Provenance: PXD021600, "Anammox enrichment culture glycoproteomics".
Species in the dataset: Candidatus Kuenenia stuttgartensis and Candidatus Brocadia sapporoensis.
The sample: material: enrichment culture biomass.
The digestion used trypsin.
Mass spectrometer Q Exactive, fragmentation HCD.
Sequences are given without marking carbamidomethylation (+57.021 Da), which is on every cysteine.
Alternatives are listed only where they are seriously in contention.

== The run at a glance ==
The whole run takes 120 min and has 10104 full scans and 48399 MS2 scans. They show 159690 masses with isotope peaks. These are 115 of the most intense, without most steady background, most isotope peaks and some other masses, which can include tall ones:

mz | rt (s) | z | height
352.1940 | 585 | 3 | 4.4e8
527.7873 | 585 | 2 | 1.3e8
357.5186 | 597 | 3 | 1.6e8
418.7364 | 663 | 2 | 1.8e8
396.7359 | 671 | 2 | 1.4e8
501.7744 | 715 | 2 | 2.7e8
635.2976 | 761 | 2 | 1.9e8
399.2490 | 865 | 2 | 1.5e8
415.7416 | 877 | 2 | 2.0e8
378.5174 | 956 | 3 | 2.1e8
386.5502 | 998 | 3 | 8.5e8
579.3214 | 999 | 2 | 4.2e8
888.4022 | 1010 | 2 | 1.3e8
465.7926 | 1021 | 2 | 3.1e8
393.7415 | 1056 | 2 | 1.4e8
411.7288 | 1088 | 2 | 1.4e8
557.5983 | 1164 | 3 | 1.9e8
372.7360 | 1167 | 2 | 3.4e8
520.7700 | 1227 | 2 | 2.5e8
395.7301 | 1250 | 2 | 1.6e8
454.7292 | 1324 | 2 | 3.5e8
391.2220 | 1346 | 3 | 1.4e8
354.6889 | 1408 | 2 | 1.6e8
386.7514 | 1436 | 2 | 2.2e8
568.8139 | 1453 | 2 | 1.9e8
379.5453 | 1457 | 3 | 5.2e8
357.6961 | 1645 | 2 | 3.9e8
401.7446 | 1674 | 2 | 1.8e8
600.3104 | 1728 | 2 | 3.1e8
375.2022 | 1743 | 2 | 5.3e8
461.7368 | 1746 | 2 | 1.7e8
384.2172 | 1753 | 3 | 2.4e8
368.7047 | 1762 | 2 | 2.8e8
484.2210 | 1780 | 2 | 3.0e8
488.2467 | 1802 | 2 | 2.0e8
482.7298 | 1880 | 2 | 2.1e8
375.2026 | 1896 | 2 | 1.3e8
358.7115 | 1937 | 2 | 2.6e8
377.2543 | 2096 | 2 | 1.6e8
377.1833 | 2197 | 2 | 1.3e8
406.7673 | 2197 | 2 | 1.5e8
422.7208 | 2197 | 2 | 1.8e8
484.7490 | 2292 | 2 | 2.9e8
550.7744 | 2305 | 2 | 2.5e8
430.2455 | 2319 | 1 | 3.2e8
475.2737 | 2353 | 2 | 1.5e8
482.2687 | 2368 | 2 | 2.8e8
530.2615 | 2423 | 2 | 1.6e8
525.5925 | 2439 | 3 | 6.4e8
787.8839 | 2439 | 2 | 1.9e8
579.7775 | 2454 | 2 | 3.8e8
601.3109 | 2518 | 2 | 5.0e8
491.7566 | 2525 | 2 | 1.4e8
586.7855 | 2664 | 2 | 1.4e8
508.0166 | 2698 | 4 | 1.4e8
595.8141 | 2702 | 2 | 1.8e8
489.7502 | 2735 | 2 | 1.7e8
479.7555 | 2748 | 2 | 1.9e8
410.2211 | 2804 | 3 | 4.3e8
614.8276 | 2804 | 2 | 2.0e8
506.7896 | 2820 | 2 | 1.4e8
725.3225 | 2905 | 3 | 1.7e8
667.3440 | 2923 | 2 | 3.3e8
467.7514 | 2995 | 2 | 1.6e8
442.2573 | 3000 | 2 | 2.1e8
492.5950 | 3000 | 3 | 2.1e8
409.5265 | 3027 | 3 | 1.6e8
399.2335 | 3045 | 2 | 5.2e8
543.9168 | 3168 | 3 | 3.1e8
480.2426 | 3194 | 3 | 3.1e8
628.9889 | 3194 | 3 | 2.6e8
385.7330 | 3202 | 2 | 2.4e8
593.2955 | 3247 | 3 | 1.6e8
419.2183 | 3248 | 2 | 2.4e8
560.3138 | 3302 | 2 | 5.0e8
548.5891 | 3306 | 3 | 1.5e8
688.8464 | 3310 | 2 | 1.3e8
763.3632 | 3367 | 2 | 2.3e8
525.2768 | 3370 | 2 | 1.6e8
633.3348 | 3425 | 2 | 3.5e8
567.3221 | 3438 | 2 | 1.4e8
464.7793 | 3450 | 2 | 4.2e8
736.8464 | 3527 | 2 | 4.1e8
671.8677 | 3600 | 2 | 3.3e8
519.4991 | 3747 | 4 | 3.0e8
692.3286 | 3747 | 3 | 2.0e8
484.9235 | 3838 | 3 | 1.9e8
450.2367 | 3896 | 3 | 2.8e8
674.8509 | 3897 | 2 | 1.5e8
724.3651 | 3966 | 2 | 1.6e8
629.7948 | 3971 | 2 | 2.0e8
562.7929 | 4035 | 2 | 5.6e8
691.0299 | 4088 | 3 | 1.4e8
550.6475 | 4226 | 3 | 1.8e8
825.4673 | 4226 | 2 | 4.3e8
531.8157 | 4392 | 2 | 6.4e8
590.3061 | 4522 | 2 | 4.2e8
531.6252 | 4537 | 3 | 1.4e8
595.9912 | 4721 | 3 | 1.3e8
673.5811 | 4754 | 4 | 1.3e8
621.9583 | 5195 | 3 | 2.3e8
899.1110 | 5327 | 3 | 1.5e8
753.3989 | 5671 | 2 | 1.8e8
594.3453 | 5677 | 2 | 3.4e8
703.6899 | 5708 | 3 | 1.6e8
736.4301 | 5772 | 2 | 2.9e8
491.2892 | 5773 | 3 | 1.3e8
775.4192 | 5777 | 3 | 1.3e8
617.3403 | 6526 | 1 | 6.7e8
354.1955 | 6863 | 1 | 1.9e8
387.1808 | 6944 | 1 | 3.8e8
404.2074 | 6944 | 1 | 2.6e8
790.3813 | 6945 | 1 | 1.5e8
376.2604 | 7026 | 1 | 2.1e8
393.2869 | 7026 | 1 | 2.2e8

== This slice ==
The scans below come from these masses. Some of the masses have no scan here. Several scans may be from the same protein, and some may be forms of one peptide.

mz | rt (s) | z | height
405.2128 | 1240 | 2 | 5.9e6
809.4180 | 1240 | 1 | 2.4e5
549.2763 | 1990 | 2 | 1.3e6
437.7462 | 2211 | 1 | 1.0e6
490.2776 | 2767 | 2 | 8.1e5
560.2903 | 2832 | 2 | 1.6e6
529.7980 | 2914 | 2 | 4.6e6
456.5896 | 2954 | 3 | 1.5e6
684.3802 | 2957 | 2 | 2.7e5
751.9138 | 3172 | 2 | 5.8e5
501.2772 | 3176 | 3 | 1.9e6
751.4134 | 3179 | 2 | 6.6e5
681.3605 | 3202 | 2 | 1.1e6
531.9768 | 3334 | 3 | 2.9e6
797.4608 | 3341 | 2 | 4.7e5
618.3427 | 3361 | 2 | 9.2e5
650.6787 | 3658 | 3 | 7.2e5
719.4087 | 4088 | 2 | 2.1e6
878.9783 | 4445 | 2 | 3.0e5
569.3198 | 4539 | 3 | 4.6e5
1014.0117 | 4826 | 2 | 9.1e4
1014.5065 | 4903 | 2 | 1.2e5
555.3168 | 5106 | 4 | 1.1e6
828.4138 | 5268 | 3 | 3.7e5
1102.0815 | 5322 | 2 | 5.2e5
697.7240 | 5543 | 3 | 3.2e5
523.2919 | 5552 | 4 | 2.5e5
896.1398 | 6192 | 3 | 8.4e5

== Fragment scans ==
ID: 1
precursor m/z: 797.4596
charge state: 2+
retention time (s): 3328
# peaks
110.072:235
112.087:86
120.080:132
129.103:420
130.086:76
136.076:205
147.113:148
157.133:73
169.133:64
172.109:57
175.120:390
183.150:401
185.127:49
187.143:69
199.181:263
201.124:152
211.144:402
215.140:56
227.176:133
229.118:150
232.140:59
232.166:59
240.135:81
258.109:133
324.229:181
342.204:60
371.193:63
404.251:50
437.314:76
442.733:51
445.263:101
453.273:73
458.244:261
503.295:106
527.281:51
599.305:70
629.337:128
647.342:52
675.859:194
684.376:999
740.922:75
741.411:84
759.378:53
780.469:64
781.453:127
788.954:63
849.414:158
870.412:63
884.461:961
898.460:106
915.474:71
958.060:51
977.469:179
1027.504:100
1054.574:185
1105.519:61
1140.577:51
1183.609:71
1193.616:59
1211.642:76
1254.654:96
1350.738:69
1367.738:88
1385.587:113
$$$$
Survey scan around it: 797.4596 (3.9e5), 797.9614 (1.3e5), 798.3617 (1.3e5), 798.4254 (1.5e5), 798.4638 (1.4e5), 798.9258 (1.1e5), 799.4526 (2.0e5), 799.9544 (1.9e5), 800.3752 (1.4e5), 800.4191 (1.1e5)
Annotation: 684.376: y13 2+, 175.120: y1, 199.181: a2, 458.244: y9 2+, 675.859: y13-NH3 2+, 324.229: b3, 227.176: b2, 898.460: y9-NH3, 445.263: y4, 1027.504: y10-NH3, 1367.738: y13, 112.087: imm R-NH3, 437.314: b4, 740.922: y14 2+, 453.273: internal-PLIE, 915.474: y9, 1350.738: y13-NH3, 788.954: prec-NH3 2+, 1140.577: y11-NH3
Suggested sequence: LLPLIEGGVQEGGRR
P(correct): 0.99
Source protein: cysteine desulfurase (nifS, Q1PY52, Kuenenia stuttgartiensis)
Probably co-isolated: EVIAEGLPASPGAATGR/2 at m/z 798.43, with 229.118: b2, 232.140: y2, 342.204: b3, 599.305: b6, 629.337: y7, 884.461: y10, 1054.574: y12, 1183.609: y13, 1254.654: y14

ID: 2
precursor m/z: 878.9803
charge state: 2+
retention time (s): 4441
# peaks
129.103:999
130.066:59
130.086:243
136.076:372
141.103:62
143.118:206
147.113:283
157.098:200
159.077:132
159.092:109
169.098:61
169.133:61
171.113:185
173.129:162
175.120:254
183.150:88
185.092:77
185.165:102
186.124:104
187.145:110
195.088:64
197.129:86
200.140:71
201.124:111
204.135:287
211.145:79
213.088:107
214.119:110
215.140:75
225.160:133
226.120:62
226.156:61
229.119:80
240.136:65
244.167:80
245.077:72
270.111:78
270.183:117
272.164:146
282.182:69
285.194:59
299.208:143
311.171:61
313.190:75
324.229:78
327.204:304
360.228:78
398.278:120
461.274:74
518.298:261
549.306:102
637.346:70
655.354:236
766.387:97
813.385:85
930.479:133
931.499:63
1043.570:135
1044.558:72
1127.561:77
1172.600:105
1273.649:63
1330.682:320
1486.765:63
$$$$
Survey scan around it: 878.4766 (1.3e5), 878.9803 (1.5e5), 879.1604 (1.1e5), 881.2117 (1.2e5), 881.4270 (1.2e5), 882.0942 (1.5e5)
Annotation: 129.103: a2, 1330.682: y13, 327.204: b4, 204.135: y2, 147.113: y1, 518.298: y6, 130.086: y1-NH3, 655.354: y7, 143.118: internal-LG-CO, 157.098: b2, 171.113: internal-LG, 299.208: a4, 1043.570: y10, 930.479: y9, 159.077: internal-GT, 270.183: b3, 214.119: internal-GVG, 1172.600: y11, 186.124: y2-H2O, 766.387: y8-NH3, 360.228: y4, 461.274: y5, 637.346: y7-H2O, 195.088: internal-HG, 1273.649: y12, 1486.765: y15, 285.194: y3-H2O
Suggested sequence: GVLGVGTELFQHGTGVGK selected as M+1
P(correct): 0.99
Source protein: AsmA domain-containing protein (KsCSTR_37340, A0A6G7GUW6, Kuenenia stuttgartiensis)

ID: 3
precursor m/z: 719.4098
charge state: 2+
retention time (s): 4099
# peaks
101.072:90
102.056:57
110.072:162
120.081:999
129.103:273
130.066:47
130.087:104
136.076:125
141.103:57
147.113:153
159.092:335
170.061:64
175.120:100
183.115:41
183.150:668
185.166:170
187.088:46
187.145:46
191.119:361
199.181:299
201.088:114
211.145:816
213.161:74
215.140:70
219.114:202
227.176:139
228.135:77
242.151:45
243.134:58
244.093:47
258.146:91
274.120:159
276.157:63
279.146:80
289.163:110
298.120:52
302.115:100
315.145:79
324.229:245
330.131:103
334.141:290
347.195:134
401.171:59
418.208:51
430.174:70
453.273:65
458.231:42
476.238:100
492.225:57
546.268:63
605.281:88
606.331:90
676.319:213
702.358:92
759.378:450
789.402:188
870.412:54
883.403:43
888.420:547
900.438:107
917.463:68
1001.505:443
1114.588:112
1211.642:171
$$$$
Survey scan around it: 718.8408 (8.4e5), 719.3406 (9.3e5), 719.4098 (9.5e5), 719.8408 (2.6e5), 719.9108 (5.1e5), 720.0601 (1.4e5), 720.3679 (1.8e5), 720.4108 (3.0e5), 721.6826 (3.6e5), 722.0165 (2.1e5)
Against scan 1, the neutral mass is about 156.10 Da lighter. Shared peaks include scan 1's b2, b3 and y1. Moved by the same mass, divided by the ion's charge: that scan's y4 to 289.163 (y3 here), y9 to 759.378 (y8 here), y13 to 1211.642 (y12 here), y13 2+ to 606.331 (y12 2+ here).
Annotation: 888.420: y9, 759.378: y8, 1001.505: y10, 199.181: a2, 324.229: b3, 1211.642: y12, 227.176: b2, 1114.588: y11, 289.163: y3, 175.120: y1, 702.358: y7, 101.072: imm Q, 606.331: y12 2+, 453.273: internal-PLIE, 546.268: y5, 102.056: imm E, 870.412: y9-H2O, 418.208: y4, 244.093: internal-EGG
Suggested sequence: LLPLIEGGVQEGGR
P(correct): 0.99
Source protein: cysteine desulfurase (nifS, Q1PY52, Kuenenia stuttgartiensis)
Probably co-isolated: FADWQIAEEAEK/2 at m/z 718.84, with 147.113: y1, 219.114: b2, 276.157: y2, 334.141: b3, 347.195: y3, 476.238: y4, 605.281: y5, 676.319: y6, 789.402: y7, 917.463: y8

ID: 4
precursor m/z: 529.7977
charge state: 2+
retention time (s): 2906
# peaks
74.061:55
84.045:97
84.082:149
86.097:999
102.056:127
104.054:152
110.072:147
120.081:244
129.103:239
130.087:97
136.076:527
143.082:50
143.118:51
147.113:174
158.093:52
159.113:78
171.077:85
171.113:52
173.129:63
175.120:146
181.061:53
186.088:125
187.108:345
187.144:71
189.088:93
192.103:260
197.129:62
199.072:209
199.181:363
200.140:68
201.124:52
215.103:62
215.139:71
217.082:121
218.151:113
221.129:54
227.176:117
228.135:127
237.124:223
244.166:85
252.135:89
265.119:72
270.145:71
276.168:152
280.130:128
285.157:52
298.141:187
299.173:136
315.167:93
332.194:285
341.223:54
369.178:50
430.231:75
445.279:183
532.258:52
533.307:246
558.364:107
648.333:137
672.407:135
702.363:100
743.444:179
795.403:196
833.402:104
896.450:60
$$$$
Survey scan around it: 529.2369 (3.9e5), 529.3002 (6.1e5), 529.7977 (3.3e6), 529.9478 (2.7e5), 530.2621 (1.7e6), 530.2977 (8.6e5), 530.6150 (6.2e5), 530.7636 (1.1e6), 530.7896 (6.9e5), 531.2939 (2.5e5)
Annotation: 86.097: imm L/I, 332.194: y3, 129.103: y1-H2O, 199.072: b2-H2O, 298.141: b3-H2O, 445.279: y4, 743.444: y7, 147.113: y1, 84.082: imm K-NH3, 299.173: internal-ANL, 672.407: y6, 102.056: a1, 217.082: b2, 218.151: y2, 558.364: y5, 130.087: y1-NH3, 84.045: imm E-H2O, 189.088: a2, 315.167: y3-NH3, 200.140: y2-H2O, 341.223: internal-NLI, 201.124: y2-NH3, 285.157: internal-VAN, 369.178: b4-H2O
Suggested sequence: ESVANLINAK
P(correct): 0.99
Source protein: cysteine desulfurase (nifS, Q1PY52, Kuenenia stuttgartiensis)

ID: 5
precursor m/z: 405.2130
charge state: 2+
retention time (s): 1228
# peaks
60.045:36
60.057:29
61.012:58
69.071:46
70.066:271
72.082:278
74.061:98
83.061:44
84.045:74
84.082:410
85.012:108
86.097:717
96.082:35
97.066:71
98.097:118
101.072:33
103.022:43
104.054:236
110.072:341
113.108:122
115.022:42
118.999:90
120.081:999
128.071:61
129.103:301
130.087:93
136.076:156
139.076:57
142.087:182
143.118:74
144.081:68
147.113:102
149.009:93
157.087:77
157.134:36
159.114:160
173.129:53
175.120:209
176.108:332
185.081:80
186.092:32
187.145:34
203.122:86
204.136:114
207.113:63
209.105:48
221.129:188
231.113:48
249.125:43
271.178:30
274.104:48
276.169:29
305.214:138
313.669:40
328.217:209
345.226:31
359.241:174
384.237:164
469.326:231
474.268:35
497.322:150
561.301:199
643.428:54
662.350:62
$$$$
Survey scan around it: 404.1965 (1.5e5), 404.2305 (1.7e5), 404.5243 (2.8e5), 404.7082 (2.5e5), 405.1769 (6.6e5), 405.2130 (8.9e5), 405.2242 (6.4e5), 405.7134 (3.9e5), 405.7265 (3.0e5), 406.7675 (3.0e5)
Annotation: 120.081: imm F, 86.097: imm L/I, 175.120: y1, 561.301: y5, 221.129: a2, 359.241: y3, 74.061: imm T, 662.350: y6, 274.104: internal-SDA, 231.113: b2-H2O, 249.125: b2, 60.045: imm S, 474.268: y4, 271.178: y2-NH3
Suggested sequence: FTSDAIR
P(correct): 0.98
Source protein: cysteine desulfurase (nifS, Q1PY52, Kuenenia stuttgartiensis)

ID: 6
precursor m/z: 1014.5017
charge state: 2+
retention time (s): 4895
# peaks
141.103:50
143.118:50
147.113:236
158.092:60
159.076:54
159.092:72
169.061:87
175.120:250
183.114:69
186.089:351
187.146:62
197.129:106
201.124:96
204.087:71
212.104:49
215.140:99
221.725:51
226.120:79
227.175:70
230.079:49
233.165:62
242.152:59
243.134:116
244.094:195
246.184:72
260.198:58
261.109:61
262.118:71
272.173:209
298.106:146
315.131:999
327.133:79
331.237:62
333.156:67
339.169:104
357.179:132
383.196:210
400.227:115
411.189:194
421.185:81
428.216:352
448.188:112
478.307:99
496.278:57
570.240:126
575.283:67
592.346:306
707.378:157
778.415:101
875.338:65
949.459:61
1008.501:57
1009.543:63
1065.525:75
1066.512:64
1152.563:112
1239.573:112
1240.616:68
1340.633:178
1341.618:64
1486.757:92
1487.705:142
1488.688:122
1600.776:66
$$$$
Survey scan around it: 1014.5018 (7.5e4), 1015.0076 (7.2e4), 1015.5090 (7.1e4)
Annotation: 315.131: b3, 428.216: b4, 186.089: b2, 592.346: y5, 147.113: y1, 244.094: internal-NE, 411.189: b4-NH3, 1340.633: y13, 707.378: y6, 298.106: b3-NH3, 1487.705: y14, 357.179: internal-NEI, 243.134: internal-EI, 1239.573: y12, 1152.563: y11, 339.169: internal-NEI-H2O, 778.415: y7, 478.307: y4, 215.140: internal-EI-CO, 169.061: b2-NH3, 1065.525: y10, 262.118: internal-NF, 227.175: internal-II, 333.156: internal-NFA, 1600.776: y15, 331.237: y3, 158.092: a2, 260.198: y2, 1008.501: y9, 159.076: internal-GT, 230.079: internal-N[Deamidated]N
Suggested sequence: ANEIIFTSSGTEAN[Deamidated]NFAIK
P(correct): 0.95
Source protein: cysteine desulfurase (nifS, Q1PY52, Kuenenia stuttgartiensis)

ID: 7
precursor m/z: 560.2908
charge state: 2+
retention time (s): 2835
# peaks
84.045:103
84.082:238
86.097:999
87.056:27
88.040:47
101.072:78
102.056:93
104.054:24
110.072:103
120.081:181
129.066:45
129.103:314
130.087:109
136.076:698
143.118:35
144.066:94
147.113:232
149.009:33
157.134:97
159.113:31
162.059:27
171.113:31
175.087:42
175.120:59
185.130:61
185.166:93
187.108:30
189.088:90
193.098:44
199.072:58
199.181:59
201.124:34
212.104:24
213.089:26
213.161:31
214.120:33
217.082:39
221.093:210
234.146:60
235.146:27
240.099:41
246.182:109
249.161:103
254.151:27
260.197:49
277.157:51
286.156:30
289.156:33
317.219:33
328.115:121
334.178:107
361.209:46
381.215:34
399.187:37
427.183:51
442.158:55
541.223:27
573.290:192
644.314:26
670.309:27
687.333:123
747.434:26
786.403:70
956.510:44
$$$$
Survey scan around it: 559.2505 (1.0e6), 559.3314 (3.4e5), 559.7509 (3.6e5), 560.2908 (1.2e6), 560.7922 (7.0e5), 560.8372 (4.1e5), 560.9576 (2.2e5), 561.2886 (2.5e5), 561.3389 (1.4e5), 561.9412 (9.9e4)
Annotation: 86.097: imm L/I, 136.076: imm Y, 129.103: y1-H2O, 84.082: imm K-NH3, 147.113: y1, 221.093: b2, 573.290: y5, 687.333: y6, 328.115: internal-PDD, 130.087: y1-NH3, 246.182: y2, 334.178: b3, 185.166: internal-LV-CO, 786.403: y7, 442.158: internal-NPDD, 427.183: internal-PDDV, 88.040: imm D, 361.209: y3, 956.510: y9, 193.098: a2, 143.118: internal-GL-CO, 214.120: internal-VN, 213.161: internal-LV, 171.113: internal-GL, 87.056: imm N, 670.309: y6-NH3, 213.089: internal-PD, 212.104: internal-NP
Suggested sequence: YGLVNPDDVK
P(correct): 0.99
Source protein: cysteine desulfurase (nifS, Q1PY52, Kuenenia stuttgartiensis)

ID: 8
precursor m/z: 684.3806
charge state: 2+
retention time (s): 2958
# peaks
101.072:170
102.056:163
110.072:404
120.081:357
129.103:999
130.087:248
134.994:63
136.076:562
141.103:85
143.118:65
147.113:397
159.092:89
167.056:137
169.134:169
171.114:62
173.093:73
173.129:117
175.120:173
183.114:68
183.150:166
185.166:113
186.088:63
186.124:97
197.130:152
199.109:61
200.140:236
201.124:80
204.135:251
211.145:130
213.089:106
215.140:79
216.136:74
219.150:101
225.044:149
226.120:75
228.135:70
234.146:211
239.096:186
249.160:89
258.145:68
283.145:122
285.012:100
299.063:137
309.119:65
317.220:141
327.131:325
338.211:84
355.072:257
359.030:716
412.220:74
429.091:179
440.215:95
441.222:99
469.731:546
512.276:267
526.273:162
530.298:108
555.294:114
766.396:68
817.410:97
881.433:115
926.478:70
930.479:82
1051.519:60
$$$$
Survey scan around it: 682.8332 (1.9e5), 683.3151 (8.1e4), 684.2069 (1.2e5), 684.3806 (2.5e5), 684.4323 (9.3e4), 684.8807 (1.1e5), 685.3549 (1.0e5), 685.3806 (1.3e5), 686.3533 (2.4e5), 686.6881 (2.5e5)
Annotation: 129.103: y1-H2O, 469.731: b8 2+, 110.072: imm H, 147.113: y1, 204.135: y2, 130.087: y1-NH3, 526.273: b9 2+, 317.220: y3, 881.433: b7, 441.222: b7 2+, 186.124: y2-H2O
Suggested sequence: LRDMLHDGLLGK
P(correct): 0.99
Source protein: cysteine desulfurase (nifS, Q1PY52, Kuenenia stuttgartiensis)

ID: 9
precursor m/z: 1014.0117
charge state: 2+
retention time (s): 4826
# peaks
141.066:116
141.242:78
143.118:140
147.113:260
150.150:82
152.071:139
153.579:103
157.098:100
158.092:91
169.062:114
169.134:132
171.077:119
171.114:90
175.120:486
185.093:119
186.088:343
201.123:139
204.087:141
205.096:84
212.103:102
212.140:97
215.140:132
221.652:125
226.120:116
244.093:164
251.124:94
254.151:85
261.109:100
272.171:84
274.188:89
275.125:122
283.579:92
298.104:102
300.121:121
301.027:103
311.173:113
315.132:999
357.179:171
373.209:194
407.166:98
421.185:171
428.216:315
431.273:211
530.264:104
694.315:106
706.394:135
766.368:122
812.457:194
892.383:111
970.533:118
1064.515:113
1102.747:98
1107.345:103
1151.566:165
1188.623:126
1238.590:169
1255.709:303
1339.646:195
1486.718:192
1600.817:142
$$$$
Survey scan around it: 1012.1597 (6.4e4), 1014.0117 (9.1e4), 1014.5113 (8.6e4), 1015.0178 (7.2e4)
Against scan 6, this peptide measures about 0.98 Da lighter. Shared peaks include that scan's b2, b3, b4 and y1. Shifted by that mass: scan 6's y6 to 706.394, y11 to 1151.566, y12 to 1238.590, y13 to 1339.646, y14 to 1486.718.
Annotation: 315.132: b3, 186.088: b2, 428.216: b4, 147.113: y1, 1339.646: y13, 1486.718: y14, 357.179: internal-NEI, 1238.590: y12, 1151.566: y11, 706.394: y6, 169.062: b2-NH3, 298.104: b3-NH3, 158.092: a2
Suggested sequence: ANEIIFTSSGTEANNFAIK
P(correct): 0.99
Source protein: cysteine desulfurase (nifS, Q1PY52, Kuenenia stuttgartiensis)

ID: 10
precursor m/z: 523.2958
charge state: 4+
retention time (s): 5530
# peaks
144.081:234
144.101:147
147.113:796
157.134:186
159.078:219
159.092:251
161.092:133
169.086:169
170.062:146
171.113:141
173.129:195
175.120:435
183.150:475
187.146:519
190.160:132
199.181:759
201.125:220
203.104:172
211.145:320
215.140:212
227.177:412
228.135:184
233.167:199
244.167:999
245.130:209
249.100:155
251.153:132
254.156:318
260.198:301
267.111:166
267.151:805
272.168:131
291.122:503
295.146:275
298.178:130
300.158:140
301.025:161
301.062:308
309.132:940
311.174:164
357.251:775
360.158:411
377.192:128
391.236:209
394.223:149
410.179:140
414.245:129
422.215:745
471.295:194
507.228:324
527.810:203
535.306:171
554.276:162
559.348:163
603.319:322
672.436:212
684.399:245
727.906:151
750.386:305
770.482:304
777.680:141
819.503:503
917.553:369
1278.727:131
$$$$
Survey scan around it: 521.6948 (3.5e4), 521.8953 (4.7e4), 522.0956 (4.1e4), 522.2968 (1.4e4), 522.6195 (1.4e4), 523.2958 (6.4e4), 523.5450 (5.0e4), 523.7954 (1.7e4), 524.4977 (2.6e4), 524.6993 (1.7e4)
Annotation: 309.132: b3, 147.113: y1, 357.251: y3, 422.215: b4, 291.122: b3-H2O, 917.553: y8, 770.482: y7, 260.198: y2, 684.399: y12 2+, 527.810: y9 2+, 471.295: y4, 535.306: b5, 727.906: y13 2+, 394.223: a4, 1278.727: y11-H2O
Suggested sequence: GNHIITSAIEHFSVLNPLK
P(correct): 0.90
Source protein: cysteine desulfurase (nifS, Q1PY52, Kuenenia stuttgartiensis)

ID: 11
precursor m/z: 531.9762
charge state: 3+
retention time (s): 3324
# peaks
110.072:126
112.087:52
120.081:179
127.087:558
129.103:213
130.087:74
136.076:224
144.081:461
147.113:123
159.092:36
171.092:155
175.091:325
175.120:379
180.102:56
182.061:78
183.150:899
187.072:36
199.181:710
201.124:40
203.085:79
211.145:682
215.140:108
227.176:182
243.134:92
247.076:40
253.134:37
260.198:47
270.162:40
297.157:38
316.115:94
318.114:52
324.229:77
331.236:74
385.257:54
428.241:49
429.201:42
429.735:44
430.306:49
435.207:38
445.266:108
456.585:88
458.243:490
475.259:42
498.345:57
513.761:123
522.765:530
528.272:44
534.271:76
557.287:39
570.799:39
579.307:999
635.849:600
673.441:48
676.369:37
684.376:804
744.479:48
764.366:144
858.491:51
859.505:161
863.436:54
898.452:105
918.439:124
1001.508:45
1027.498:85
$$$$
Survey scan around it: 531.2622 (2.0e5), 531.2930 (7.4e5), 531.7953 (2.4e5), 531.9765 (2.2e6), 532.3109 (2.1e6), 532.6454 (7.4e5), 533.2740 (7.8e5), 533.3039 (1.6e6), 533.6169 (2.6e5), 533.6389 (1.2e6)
The same neutral mass as scan 1, at another charge and at about the same time. Shared peaks include that scan's b2, b3, y1, y4, y9 2+ and y13 2+.
Annotation: 579.307: y11 2+, 183.150: internal-LP-CO, 684.376: y13 2+, 199.181: a2, 211.145: internal-LP, 635.849: y12 2+, 522.765: y10 2+, 458.243: y9 2+, 175.120: y1, 227.176: b2, 513.761: y10-H2O 2+, 215.140: internal-IE-CO, 445.266: y4, 898.452: y9-NH3, 243.134: internal-IE, 456.585: y13 3+, 1027.498: y10-NH3, 324.229: b3, 112.087: imm R-NH3, 428.241: y4-NH3, 429.735: y8 2+, 570.799: y11-NH3 2+, 187.072: internal-EG
Suggested sequence: LLPLIEGGVQEGGRR
P(correct): 0.99
Source protein: cysteine desulfurase (nifS, Q1PY52, Kuenenia stuttgartiensis)
Probably co-isolated: AMDAEIVALK/2 at m/z 530.79, with 147.113: y1, 203.085: b2, 260.198: y2, 318.114: b3, 331.236: y3, 430.306: y4, 858.491: y8

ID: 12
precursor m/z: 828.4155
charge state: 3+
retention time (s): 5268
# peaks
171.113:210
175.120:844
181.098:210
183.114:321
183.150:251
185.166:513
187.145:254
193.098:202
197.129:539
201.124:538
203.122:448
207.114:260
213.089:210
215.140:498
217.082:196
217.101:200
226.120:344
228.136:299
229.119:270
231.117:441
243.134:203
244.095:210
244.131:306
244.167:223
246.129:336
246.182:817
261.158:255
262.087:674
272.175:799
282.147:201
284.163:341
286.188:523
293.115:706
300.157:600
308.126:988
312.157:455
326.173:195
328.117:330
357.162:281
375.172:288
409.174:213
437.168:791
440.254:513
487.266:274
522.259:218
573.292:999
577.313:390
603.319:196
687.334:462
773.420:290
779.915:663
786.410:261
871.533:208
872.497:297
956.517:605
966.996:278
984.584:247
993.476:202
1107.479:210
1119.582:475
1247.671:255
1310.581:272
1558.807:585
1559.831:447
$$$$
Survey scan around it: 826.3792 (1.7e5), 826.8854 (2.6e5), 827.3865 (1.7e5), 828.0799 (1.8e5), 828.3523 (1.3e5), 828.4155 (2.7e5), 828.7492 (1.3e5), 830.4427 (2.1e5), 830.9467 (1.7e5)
Annotation: 573.292: y5, 308.126: b3, 246.182: y2, 437.168: b4, 779.915: y14 2+, 956.517: y9, 1558.807: y14, 440.254: internal-PVDK, 1119.582: y10, 687.334: y6, 312.157: internal-PVD, 328.117: internal-PDD, 375.172: internal-ITC, 357.162: internal-ITC-H2O, 966.996: y17 2+, 786.410: y7, 1247.671: y11, 409.174: a4, 603.319: internal-PVDKY
Suggested sequence: SGYEITCLPVDKYGLVNPDDVK selected as M+1
P(correct): 0.99
Source protein: cysteine desulfurase (nifS, Q1PY52, Kuenenia stuttgartiensis)

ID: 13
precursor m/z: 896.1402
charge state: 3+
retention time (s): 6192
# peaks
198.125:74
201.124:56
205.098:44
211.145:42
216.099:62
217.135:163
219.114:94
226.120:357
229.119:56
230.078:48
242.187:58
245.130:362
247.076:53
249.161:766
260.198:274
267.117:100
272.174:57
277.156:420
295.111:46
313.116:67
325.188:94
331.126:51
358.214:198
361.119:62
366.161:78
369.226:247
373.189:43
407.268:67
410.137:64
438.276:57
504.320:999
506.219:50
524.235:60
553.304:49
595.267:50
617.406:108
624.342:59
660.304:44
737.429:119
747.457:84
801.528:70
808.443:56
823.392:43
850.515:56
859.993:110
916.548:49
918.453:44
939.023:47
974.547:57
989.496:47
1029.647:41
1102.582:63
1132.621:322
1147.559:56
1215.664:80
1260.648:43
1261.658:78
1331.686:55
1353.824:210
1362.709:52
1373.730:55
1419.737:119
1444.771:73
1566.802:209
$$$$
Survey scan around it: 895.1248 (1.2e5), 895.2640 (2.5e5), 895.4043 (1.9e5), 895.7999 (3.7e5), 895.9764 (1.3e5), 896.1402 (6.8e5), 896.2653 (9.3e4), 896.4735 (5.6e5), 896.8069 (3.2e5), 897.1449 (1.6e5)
Annotation: 504.320: y4, 249.161: a2, 277.156: b2, 245.130: internal-PF, 226.120: internal-PQ, 260.198: y2, 1353.824: y12, 358.214: internal-IPF, 217.135: internal-PF-CO, 737.429: y13-NH3 2+, 859.993: y15 2+, 617.406: y5, 267.117: internal-YM-CO, 325.188: internal-PQV, 366.161: internal-PMH, 198.125: internal-PQ-CO, 801.528: y7, 313.116: internal-DNT-H2O, 407.268: y3, 410.137: internal-YMD, 216.099: internal-NT, 361.119: internal-MDN, 624.342: internal-PQVIDA, 242.187: y2-H2O, 438.276: internal-PQVI, 974.547: y18 2+, 229.119: internal-ID, 201.124: internal-ID-CO, 247.076: internal-MD, 331.126: internal-DNT, 916.548: y8, 553.304: internal-PQVID, 230.078: internal-DN, 939.023: y17 2+, 295.111: internal-YM, 211.145: internal-IP, 1029.647: y9
Suggested sequence: LYMDNTAGTPMHPQVIDAIIPFLK selected as M+1
P(correct): 0.95
Source protein: cysteine desulfurase (nifS, Q1PY52, Kuenenia stuttgartiensis)

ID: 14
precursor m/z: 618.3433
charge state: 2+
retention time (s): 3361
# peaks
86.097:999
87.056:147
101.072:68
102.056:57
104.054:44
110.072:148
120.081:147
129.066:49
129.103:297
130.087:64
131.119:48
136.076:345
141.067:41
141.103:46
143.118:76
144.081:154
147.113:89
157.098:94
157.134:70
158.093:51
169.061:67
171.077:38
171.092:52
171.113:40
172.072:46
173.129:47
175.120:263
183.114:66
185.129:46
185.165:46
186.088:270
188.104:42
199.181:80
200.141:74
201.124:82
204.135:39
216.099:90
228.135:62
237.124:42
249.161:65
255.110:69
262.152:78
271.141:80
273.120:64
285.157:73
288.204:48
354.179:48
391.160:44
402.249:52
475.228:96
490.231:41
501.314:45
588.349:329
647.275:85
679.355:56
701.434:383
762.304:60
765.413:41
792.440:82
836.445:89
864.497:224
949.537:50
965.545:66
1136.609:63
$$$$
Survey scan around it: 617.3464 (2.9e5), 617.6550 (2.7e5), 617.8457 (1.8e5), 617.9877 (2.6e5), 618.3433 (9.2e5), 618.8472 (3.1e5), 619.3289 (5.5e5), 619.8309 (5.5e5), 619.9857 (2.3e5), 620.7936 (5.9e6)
Annotation: 86.097: imm L/I, 701.434: y6, 136.076: imm Y, 588.349: y5, 129.103: a2, 175.120: y1, 864.497: y7, 87.056: imm N, 157.098: b2, 216.099: internal-NT, 201.124: internal-IS, 271.141: b3, 200.141: internal-NI-CO, 255.110: internal-GNT-H2O, 965.545: y8, 183.114: internal-IS-H2O, 273.120: internal-GNT, 1136.609: y10, 228.135: internal-NI, 402.249: y3, 158.093: y1-NH3, 354.179: b4-H2O, 288.204: y2, 173.129: internal-IS-CO, 172.072: internal-GN, 501.314: y4, 188.104: internal-NT-CO
Suggested sequence: VGNTYISVNIR
P(correct): 0.99
Source protein: AsmA domain-containing protein (KsCSTR_37340, A0A6G7GUW6, Kuenenia stuttgartiensis)

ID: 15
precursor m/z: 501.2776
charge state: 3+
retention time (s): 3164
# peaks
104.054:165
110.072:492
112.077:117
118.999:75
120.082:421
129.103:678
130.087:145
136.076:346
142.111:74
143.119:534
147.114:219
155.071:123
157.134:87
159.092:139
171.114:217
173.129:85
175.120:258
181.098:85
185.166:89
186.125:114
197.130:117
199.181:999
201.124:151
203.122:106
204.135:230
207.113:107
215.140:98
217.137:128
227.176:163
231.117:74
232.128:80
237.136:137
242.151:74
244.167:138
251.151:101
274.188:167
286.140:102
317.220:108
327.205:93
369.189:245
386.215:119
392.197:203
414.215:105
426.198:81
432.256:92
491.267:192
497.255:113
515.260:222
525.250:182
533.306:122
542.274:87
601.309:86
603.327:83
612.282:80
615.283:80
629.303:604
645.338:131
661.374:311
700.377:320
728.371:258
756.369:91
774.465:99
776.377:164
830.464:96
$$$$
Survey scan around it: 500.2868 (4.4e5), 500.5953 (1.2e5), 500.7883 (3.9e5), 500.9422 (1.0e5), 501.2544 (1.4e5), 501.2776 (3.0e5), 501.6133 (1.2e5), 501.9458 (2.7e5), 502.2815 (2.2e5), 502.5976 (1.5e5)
Annotation: 129.103: y1-H2O, 629.303: b6, 700.377: a7, 661.374: y7, 728.371: b7, 369.189: b4-NH3, 204.135: y2, 515.260: b5, 147.114: y1, 392.197: y4, 491.267: y5, 104.054: imm M, 130.087: y1-NH3, 386.215: b4, 186.125: y2-H2O, 774.465: y8, 327.205: internal-NVI, 601.309: a6, 612.282: b6-NH3
Suggested sequence: RAGTENVIGIVGMGK
P(correct): 0.99
Source protein: cysteine desulfurase (nifS, Q1PY52, Kuenenia stuttgartiensis)

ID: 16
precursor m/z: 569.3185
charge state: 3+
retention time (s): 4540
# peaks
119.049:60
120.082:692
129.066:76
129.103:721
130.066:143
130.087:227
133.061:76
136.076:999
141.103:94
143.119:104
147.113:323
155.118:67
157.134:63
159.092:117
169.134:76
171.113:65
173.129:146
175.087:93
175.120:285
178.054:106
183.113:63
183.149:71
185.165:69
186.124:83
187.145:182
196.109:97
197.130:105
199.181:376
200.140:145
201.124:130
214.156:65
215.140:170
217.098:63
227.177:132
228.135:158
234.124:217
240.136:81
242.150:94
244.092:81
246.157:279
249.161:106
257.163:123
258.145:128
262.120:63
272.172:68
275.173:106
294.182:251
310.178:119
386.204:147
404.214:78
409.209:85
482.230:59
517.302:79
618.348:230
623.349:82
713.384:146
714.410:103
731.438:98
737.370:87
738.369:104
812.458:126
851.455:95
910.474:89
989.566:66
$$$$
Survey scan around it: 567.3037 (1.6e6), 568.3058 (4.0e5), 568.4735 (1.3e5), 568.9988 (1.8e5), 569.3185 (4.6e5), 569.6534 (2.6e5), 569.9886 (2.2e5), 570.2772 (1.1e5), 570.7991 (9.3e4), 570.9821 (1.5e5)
Annotation: 136.076: imm Y, 129.103: y1-H2O, 147.113: y1, 618.348: y5, 130.087: y1-NH3, 386.204: y3-H2O, 713.384: b6, 258.145: y2-NH3, 812.458: b7, 257.163: y2-H2O, 275.173: y2, 714.410: y6-NH3, 731.438: y6, 517.302: y4, 404.214: y3
Suggested sequence: KIQLDDVYLTIEQK
P(correct): 0.99
Source protein: AsmA domain-containing protein (KsCSTR_37340, A0A6G7GUW6, Kuenenia stuttgartiensis)

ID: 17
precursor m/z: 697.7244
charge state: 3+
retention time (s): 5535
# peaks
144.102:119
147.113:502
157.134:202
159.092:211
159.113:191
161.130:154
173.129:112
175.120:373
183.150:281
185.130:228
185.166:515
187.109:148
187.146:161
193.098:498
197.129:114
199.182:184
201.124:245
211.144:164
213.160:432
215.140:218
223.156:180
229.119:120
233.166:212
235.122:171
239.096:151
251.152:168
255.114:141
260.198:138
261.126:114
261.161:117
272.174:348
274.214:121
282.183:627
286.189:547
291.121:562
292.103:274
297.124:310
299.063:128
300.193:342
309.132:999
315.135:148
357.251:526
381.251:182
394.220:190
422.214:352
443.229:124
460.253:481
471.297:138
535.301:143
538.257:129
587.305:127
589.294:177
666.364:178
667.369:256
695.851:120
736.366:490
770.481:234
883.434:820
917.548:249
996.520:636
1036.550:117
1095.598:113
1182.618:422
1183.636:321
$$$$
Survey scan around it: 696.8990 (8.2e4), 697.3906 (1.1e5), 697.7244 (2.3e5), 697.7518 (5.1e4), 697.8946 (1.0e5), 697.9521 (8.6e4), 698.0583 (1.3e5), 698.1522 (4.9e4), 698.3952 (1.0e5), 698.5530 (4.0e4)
Annotation: 309.132: b3, 282.183: internal-SVL-H2O, 291.121: b3-H2O, 357.251: y3, 147.113: y1, 422.214: b4, 300.193: internal-SVL, 292.103: b3-NH3, 917.548: y8, 770.481: y7, 394.220: a4, 535.301: b5, 260.198: y2, 471.297: y4, 587.305: b11 2+, 695.851: b13-NH3 2+, 1036.550: b10
Suggested sequence: GNHIITSAIEHFSVLNPLK selected as M+1
P(correct): 0.99
Source protein: cysteine desulfurase (nifS, Q1PY52, Kuenenia stuttgartiensis)

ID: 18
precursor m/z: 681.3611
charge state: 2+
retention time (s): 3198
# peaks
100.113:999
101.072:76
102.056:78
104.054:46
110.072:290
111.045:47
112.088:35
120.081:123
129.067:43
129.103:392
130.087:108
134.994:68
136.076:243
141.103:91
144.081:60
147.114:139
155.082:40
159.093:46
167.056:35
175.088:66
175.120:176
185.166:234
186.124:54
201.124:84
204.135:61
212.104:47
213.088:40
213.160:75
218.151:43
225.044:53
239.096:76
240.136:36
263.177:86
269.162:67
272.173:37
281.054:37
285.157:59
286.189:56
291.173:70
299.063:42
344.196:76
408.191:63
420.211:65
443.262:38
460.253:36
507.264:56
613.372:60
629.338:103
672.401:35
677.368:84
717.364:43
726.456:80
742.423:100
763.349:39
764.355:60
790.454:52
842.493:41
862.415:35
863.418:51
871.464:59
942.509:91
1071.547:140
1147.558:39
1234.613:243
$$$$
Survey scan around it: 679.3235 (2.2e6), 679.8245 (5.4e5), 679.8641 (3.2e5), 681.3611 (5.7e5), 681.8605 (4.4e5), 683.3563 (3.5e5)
Annotation: 129.103: y1-H2O, 147.114: y1, 130.087: y1-NH3, 677.368: y7, 726.456: y8-CH4SO, 102.056: imm E, 344.196: y4-CH4SO, 101.072: a2, 408.191: y4, 204.135: y2, 613.372: y7-CH4SO, 507.264: y5, 186.124: y2-H2O, 790.454: y8, 212.104: b3-H2O, 104.054: imm M, 129.067: b2, 443.262: y5-CH4SO
Suggested sequence: AGTENVIGIVGM[Oxidation]GK
P(correct): 0.90
Source protein: cysteine desulfurase (nifS, Q1PY52, Kuenenia stuttgartiensis)

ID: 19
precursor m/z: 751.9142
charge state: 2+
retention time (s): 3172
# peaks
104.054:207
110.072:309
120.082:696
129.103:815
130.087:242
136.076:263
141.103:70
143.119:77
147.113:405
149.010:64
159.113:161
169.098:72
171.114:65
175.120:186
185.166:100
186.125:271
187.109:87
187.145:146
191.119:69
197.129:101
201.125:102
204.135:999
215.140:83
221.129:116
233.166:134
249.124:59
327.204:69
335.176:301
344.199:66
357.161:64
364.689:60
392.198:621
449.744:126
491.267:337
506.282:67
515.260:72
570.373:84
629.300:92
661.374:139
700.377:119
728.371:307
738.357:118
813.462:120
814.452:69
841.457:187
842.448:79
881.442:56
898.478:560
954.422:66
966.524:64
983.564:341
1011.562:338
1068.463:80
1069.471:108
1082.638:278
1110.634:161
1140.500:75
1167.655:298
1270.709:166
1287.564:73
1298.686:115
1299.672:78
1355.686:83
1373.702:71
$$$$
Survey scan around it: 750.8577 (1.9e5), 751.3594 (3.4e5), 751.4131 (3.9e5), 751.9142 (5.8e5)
Annotation: 204.135: y2, 129.103: y1-H2O, 392.198: y4, 898.478: b9, 147.113: y1, 983.564: a10, 1011.562: b10, 491.267: y5, 728.371: b7, 335.176: y3, 1167.655: b12, 1082.638: a11, 186.125: y2-H2O, 130.087: y1-NH3, 104.054: imm M, 841.457: b8, 1110.634: b11, 661.374: y7, 449.744: b9 2+, 813.462: a8, 700.377: a7, 1298.686: b13, 629.300: b6, 187.109: y2-NH3, 143.119: internal-IG-CO, 515.260: b5, 327.204: internal-NVI, 506.282: b10 2+, 171.114: internal-IG, 364.689: b7 2+
Suggested sequence: RAGTENVIGIVGMGK selected as M+1
P(correct): 0.99
Source protein: cysteine desulfurase (nifS, Q1PY52, Kuenenia stuttgartiensis)

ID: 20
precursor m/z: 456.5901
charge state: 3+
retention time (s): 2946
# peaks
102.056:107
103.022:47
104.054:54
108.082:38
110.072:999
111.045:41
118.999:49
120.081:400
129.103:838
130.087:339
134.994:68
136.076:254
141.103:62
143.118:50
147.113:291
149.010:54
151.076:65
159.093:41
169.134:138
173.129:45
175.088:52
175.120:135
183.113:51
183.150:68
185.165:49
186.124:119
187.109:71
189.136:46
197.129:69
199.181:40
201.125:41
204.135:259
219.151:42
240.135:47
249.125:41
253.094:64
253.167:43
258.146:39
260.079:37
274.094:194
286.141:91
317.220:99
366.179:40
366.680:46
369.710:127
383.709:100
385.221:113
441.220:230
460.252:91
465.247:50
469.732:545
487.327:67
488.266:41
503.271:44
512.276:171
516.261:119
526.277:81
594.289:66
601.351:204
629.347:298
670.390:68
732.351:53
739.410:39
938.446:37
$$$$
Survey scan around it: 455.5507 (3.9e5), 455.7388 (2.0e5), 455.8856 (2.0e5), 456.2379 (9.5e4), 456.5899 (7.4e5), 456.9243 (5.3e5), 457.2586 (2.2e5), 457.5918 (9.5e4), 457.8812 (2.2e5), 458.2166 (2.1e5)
Same neutral mass as scan 8, in a different charge state and at about the same time. The peaks in common include that scan's b7 2+, b8 2+, b9 2+, y1, y2 and y3.
Annotation: 110.072: imm H, 129.103: y1-H2O, 469.732: b8 2+, 130.087: y1-NH3, 629.347: b5, 147.113: y1, 204.135: y2, 441.220: b7 2+, 601.351: a5, 186.124: y2-H2O, 516.261: b4, 385.221: b3, 383.709: b6 2+, 317.220: y3, 286.141: internal-DGL, 526.277: b9 2+, 187.109: y2-NH3, 487.327: y5, 253.094: internal-HD, 104.054: imm M, 253.167: b2-NH3, 488.266: a4, 366.179: internal-LHD, 739.410: y7, 938.446: b8
Suggested sequence: LRDMLHDGLLGK
P(correct): 0.99
Source protein: cysteine desulfurase (nifS, Q1PY52, Kuenenia stuttgartiensis)

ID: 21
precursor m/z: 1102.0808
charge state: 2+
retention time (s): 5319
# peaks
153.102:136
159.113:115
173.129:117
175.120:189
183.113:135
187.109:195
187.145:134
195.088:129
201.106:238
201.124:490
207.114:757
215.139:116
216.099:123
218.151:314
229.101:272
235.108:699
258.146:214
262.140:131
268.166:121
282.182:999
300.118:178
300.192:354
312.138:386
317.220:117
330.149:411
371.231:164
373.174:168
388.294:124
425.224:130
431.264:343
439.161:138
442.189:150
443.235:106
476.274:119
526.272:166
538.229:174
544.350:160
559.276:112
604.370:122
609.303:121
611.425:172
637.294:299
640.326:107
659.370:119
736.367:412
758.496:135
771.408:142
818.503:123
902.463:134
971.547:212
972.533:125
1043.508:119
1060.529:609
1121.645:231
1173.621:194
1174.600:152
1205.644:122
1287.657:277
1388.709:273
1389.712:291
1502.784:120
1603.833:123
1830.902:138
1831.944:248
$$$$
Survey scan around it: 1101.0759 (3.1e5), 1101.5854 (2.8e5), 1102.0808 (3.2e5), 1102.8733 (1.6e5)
Annotation: 282.182: b3-H2O, 1060.529: y10, 201.124: b2, 330.149: internal-PMT, 312.138: internal-PMT-H2O, 300.192: b3, 431.264: y4, 218.151: y2, 1389.712: y13, 1831.944: y17, 258.146: internal-SVA, 1173.621: y11, 371.231: b4, 544.350: y5, 183.113: b2-H2O, 902.463: y8, 1603.833: y15, 268.166: internal-VAP, 1502.784: y14, 659.370: y6, 1043.508: y10-NH3, 173.129: a2, 317.220: y3, 443.235: internal-PMTL
Suggested sequence: LSVAPMTLTN[Deamidated]LGTNEDINVAK selected as M+1
P(correct): 0.80
Competing matches: LSVAPMTLTNLGTNEDINVAK selected as M+2 (prob. 0.10)
The 1 Da shift has two readings: isotope or deamidation.
Source protein: AsmA domain-containing protein (KsCSTR_37340, A0A6G7GUW6, Kuenenia stuttgartiensis)

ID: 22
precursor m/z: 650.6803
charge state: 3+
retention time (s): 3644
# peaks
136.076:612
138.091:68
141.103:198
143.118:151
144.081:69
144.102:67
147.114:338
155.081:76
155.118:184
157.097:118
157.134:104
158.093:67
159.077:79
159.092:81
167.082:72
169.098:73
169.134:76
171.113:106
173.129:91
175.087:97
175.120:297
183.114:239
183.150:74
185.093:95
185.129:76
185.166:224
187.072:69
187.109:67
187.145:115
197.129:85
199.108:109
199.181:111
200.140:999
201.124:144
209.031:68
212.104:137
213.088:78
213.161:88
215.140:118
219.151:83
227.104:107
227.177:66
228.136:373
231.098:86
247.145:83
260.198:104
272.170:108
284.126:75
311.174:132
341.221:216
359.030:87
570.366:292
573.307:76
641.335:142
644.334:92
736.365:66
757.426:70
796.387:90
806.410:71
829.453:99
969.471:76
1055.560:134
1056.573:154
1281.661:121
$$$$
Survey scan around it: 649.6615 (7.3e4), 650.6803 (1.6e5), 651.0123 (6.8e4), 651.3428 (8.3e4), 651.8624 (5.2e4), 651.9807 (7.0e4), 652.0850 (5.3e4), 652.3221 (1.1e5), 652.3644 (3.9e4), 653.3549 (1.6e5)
Annotation: 200.140: a2, 136.076: imm Y, 228.136: b2, 147.114: y1, 570.366: y5, 341.221: b3, 641.335: y11 2+, 1055.560: y9, 311.174: internal-PNV, 1281.661: y11, 260.198: y2, 796.387: b14 2+, 284.126: internal-PEG
Suggested sequence: NLIVDNPEGYQHPNVLK
P(correct): 0.99
Source protein: AsmA domain-containing protein (KsCSTR_37340, A0A6G7GUW6, Kuenenia stuttgartiensis)

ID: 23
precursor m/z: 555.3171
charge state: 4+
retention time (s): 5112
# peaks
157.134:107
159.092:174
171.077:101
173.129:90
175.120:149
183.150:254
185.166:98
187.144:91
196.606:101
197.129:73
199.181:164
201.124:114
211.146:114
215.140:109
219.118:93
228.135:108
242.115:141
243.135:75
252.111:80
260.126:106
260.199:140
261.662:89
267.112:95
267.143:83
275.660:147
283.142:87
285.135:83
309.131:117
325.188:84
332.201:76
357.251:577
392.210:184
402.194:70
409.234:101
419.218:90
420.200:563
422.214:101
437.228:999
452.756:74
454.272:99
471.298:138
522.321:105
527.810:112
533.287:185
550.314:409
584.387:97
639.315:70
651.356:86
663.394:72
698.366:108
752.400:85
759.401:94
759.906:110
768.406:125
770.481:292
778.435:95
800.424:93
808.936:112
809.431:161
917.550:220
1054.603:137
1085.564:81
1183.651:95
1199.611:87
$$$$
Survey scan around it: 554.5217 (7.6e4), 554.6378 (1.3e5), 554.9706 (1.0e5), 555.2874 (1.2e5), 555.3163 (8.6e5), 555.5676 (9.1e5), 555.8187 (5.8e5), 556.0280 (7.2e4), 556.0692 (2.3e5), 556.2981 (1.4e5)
Compared with scan 10, the neutral mass is about 128.09 Da heavier. The peaks in common include that scan's y2, y3, y4, y7, y8 and y9 2+. Shifted by that mass: that scan's b3 to 437.228 (b4 here), b4 to 550.314 (b5 here), b5 to 663.394 (b6 here).
Annotation: 437.228: b4, 357.251: y3, 420.200: b4-NH3, 550.314: b5, 770.481: y7, 183.150: internal-PL-CO, 917.550: y8, 533.287: b5-NH3, 809.431: b15-NH3 2+, 275.660: b5 2+, 242.115: internal-TSA-H2O, 260.199: y2, 471.298: y4, 1054.603: y9, 768.406: b14 2+, 309.131: internal-GNH, 211.146: internal-PL, 808.936: b15-H2O 2+, 527.810: y9 2+, 759.906: b14-H2O 2+ isotope, 215.140: internal-IT, 228.135: internal-LN, 260.126: internal-TSA, 522.321: a5, 409.234: a4, 422.214: internal-GNHI, 454.272: y4-NH3, 584.387: y5, 778.435: y14 2+, 1183.651: y10, 267.112: internal-EH, 759.401: b14-H2O 2+, 219.118: b4 2+, 187.144: internal-IT-CO, 419.218: b4-H2O, 283.142: b3-NH3, 651.356: b12 2+, 325.188: internal-LNP, 267.143: b5-NH3 2+, 285.135: internal-HF, 252.111: internal-NH, 332.201: b6 2+, 243.135: internal-IE, 452.756: b9-H2O 2+, 197.129: internal-IT-H2O, 663.394: b6
Suggested sequence: KGNHIITSAIEHFSVLNPLK
P(correct): 0.99
Source protein: cysteine desulfurase (nifS, Q1PY52, Kuenenia stuttgartiensis)

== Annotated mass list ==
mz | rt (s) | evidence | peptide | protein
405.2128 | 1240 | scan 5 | FTSDAIR | nifS
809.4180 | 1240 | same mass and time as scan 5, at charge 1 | FTSDAIR | nifS
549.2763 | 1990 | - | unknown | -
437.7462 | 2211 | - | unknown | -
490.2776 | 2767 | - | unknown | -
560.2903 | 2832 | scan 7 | YGLVNPDDVK | nifS
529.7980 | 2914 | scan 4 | ESVANLINAK | nifS
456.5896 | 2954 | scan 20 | LRDMLHDGLLGK | nifS
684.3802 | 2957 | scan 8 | LRDMLHDGLLGK | nifS
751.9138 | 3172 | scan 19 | RAGTENVIGIVGMGK selected as M+1 | nifS
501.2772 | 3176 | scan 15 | RAGTENVIGIVGMGK | nifS
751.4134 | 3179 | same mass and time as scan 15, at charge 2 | RAGTENVIGIVGMGK | nifS
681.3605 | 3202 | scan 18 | AGTENVIGIVGM[Oxidation]GK | nifS
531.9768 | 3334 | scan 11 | LLPLIEGGVQEGGRR | nifS
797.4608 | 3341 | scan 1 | LLPLIEGGVQEGGRR | nifS
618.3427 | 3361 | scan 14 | VGNTYISVNIR | AsmA domain-containing protein (A0A6G7GUW6)
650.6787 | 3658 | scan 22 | NLIVDNPEGYQHPNVLK | AsmA domain-containing protein (A0A6G7GUW6)
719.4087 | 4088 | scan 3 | LLPLIEGGVQEGGR | nifS
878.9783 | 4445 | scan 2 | GVLGVGTELFQHGTGVGK selected as M+1 | AsmA domain-containing protein (A0A6G7GUW6)
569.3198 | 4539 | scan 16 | KIQLDDVYLTIEQK | AsmA domain-containing protein (A0A6G7GUW6)
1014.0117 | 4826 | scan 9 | ANEIIFTSSGTEANNFAIK | nifS
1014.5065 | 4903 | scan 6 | ANEIIFTSSGTEAN[Deamidated]NFAIK | nifS
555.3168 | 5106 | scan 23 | KGNHIITSAIEHFSVLNPLK | nifS
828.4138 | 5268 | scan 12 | SGYEITCLPVDKYGLVNPDDVK selected as M+1 | nifS
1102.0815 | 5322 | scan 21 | LSVAPMTLTN[Deamidated]LGTNEDINVAK selected as M+1 (uncertain) | AsmA domain-containing protein (A0A6G7GUW6)
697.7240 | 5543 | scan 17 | GNHIITSAIEHFSVLNPLK selected as M+1 | nifS
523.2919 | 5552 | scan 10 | GNHIITSAIEHFSVLNPLK | nifS
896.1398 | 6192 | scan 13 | LYMDNTAGTPMHPQVIDAIIPFLK selected as M+1 | nifS

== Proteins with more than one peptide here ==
- Scans 1, 3, 4, 5, 6, 7, 8, 9, 10, 11, 12, 13, 15, 17, 18, 19, 20 and 23: 13 peptides of cysteine desulfurase (nifS, Q1PY52, Kuenenia stuttgartiensis). These scans cover residues 4-27, 42-48, 52-80, 89-108, 113-134, 220-248 and 267-278 of its 387 residues.
- Scans 2, 14, 16, 21 and 22: 5 peptides of AsmA domain-containing protein (KsCSTR_37340, A0A6G7GUW6, Kuenenia stuttgartiensis). These scans cover residues 97-124, 135-148, 202-222 and 254-271 of its 297 residues.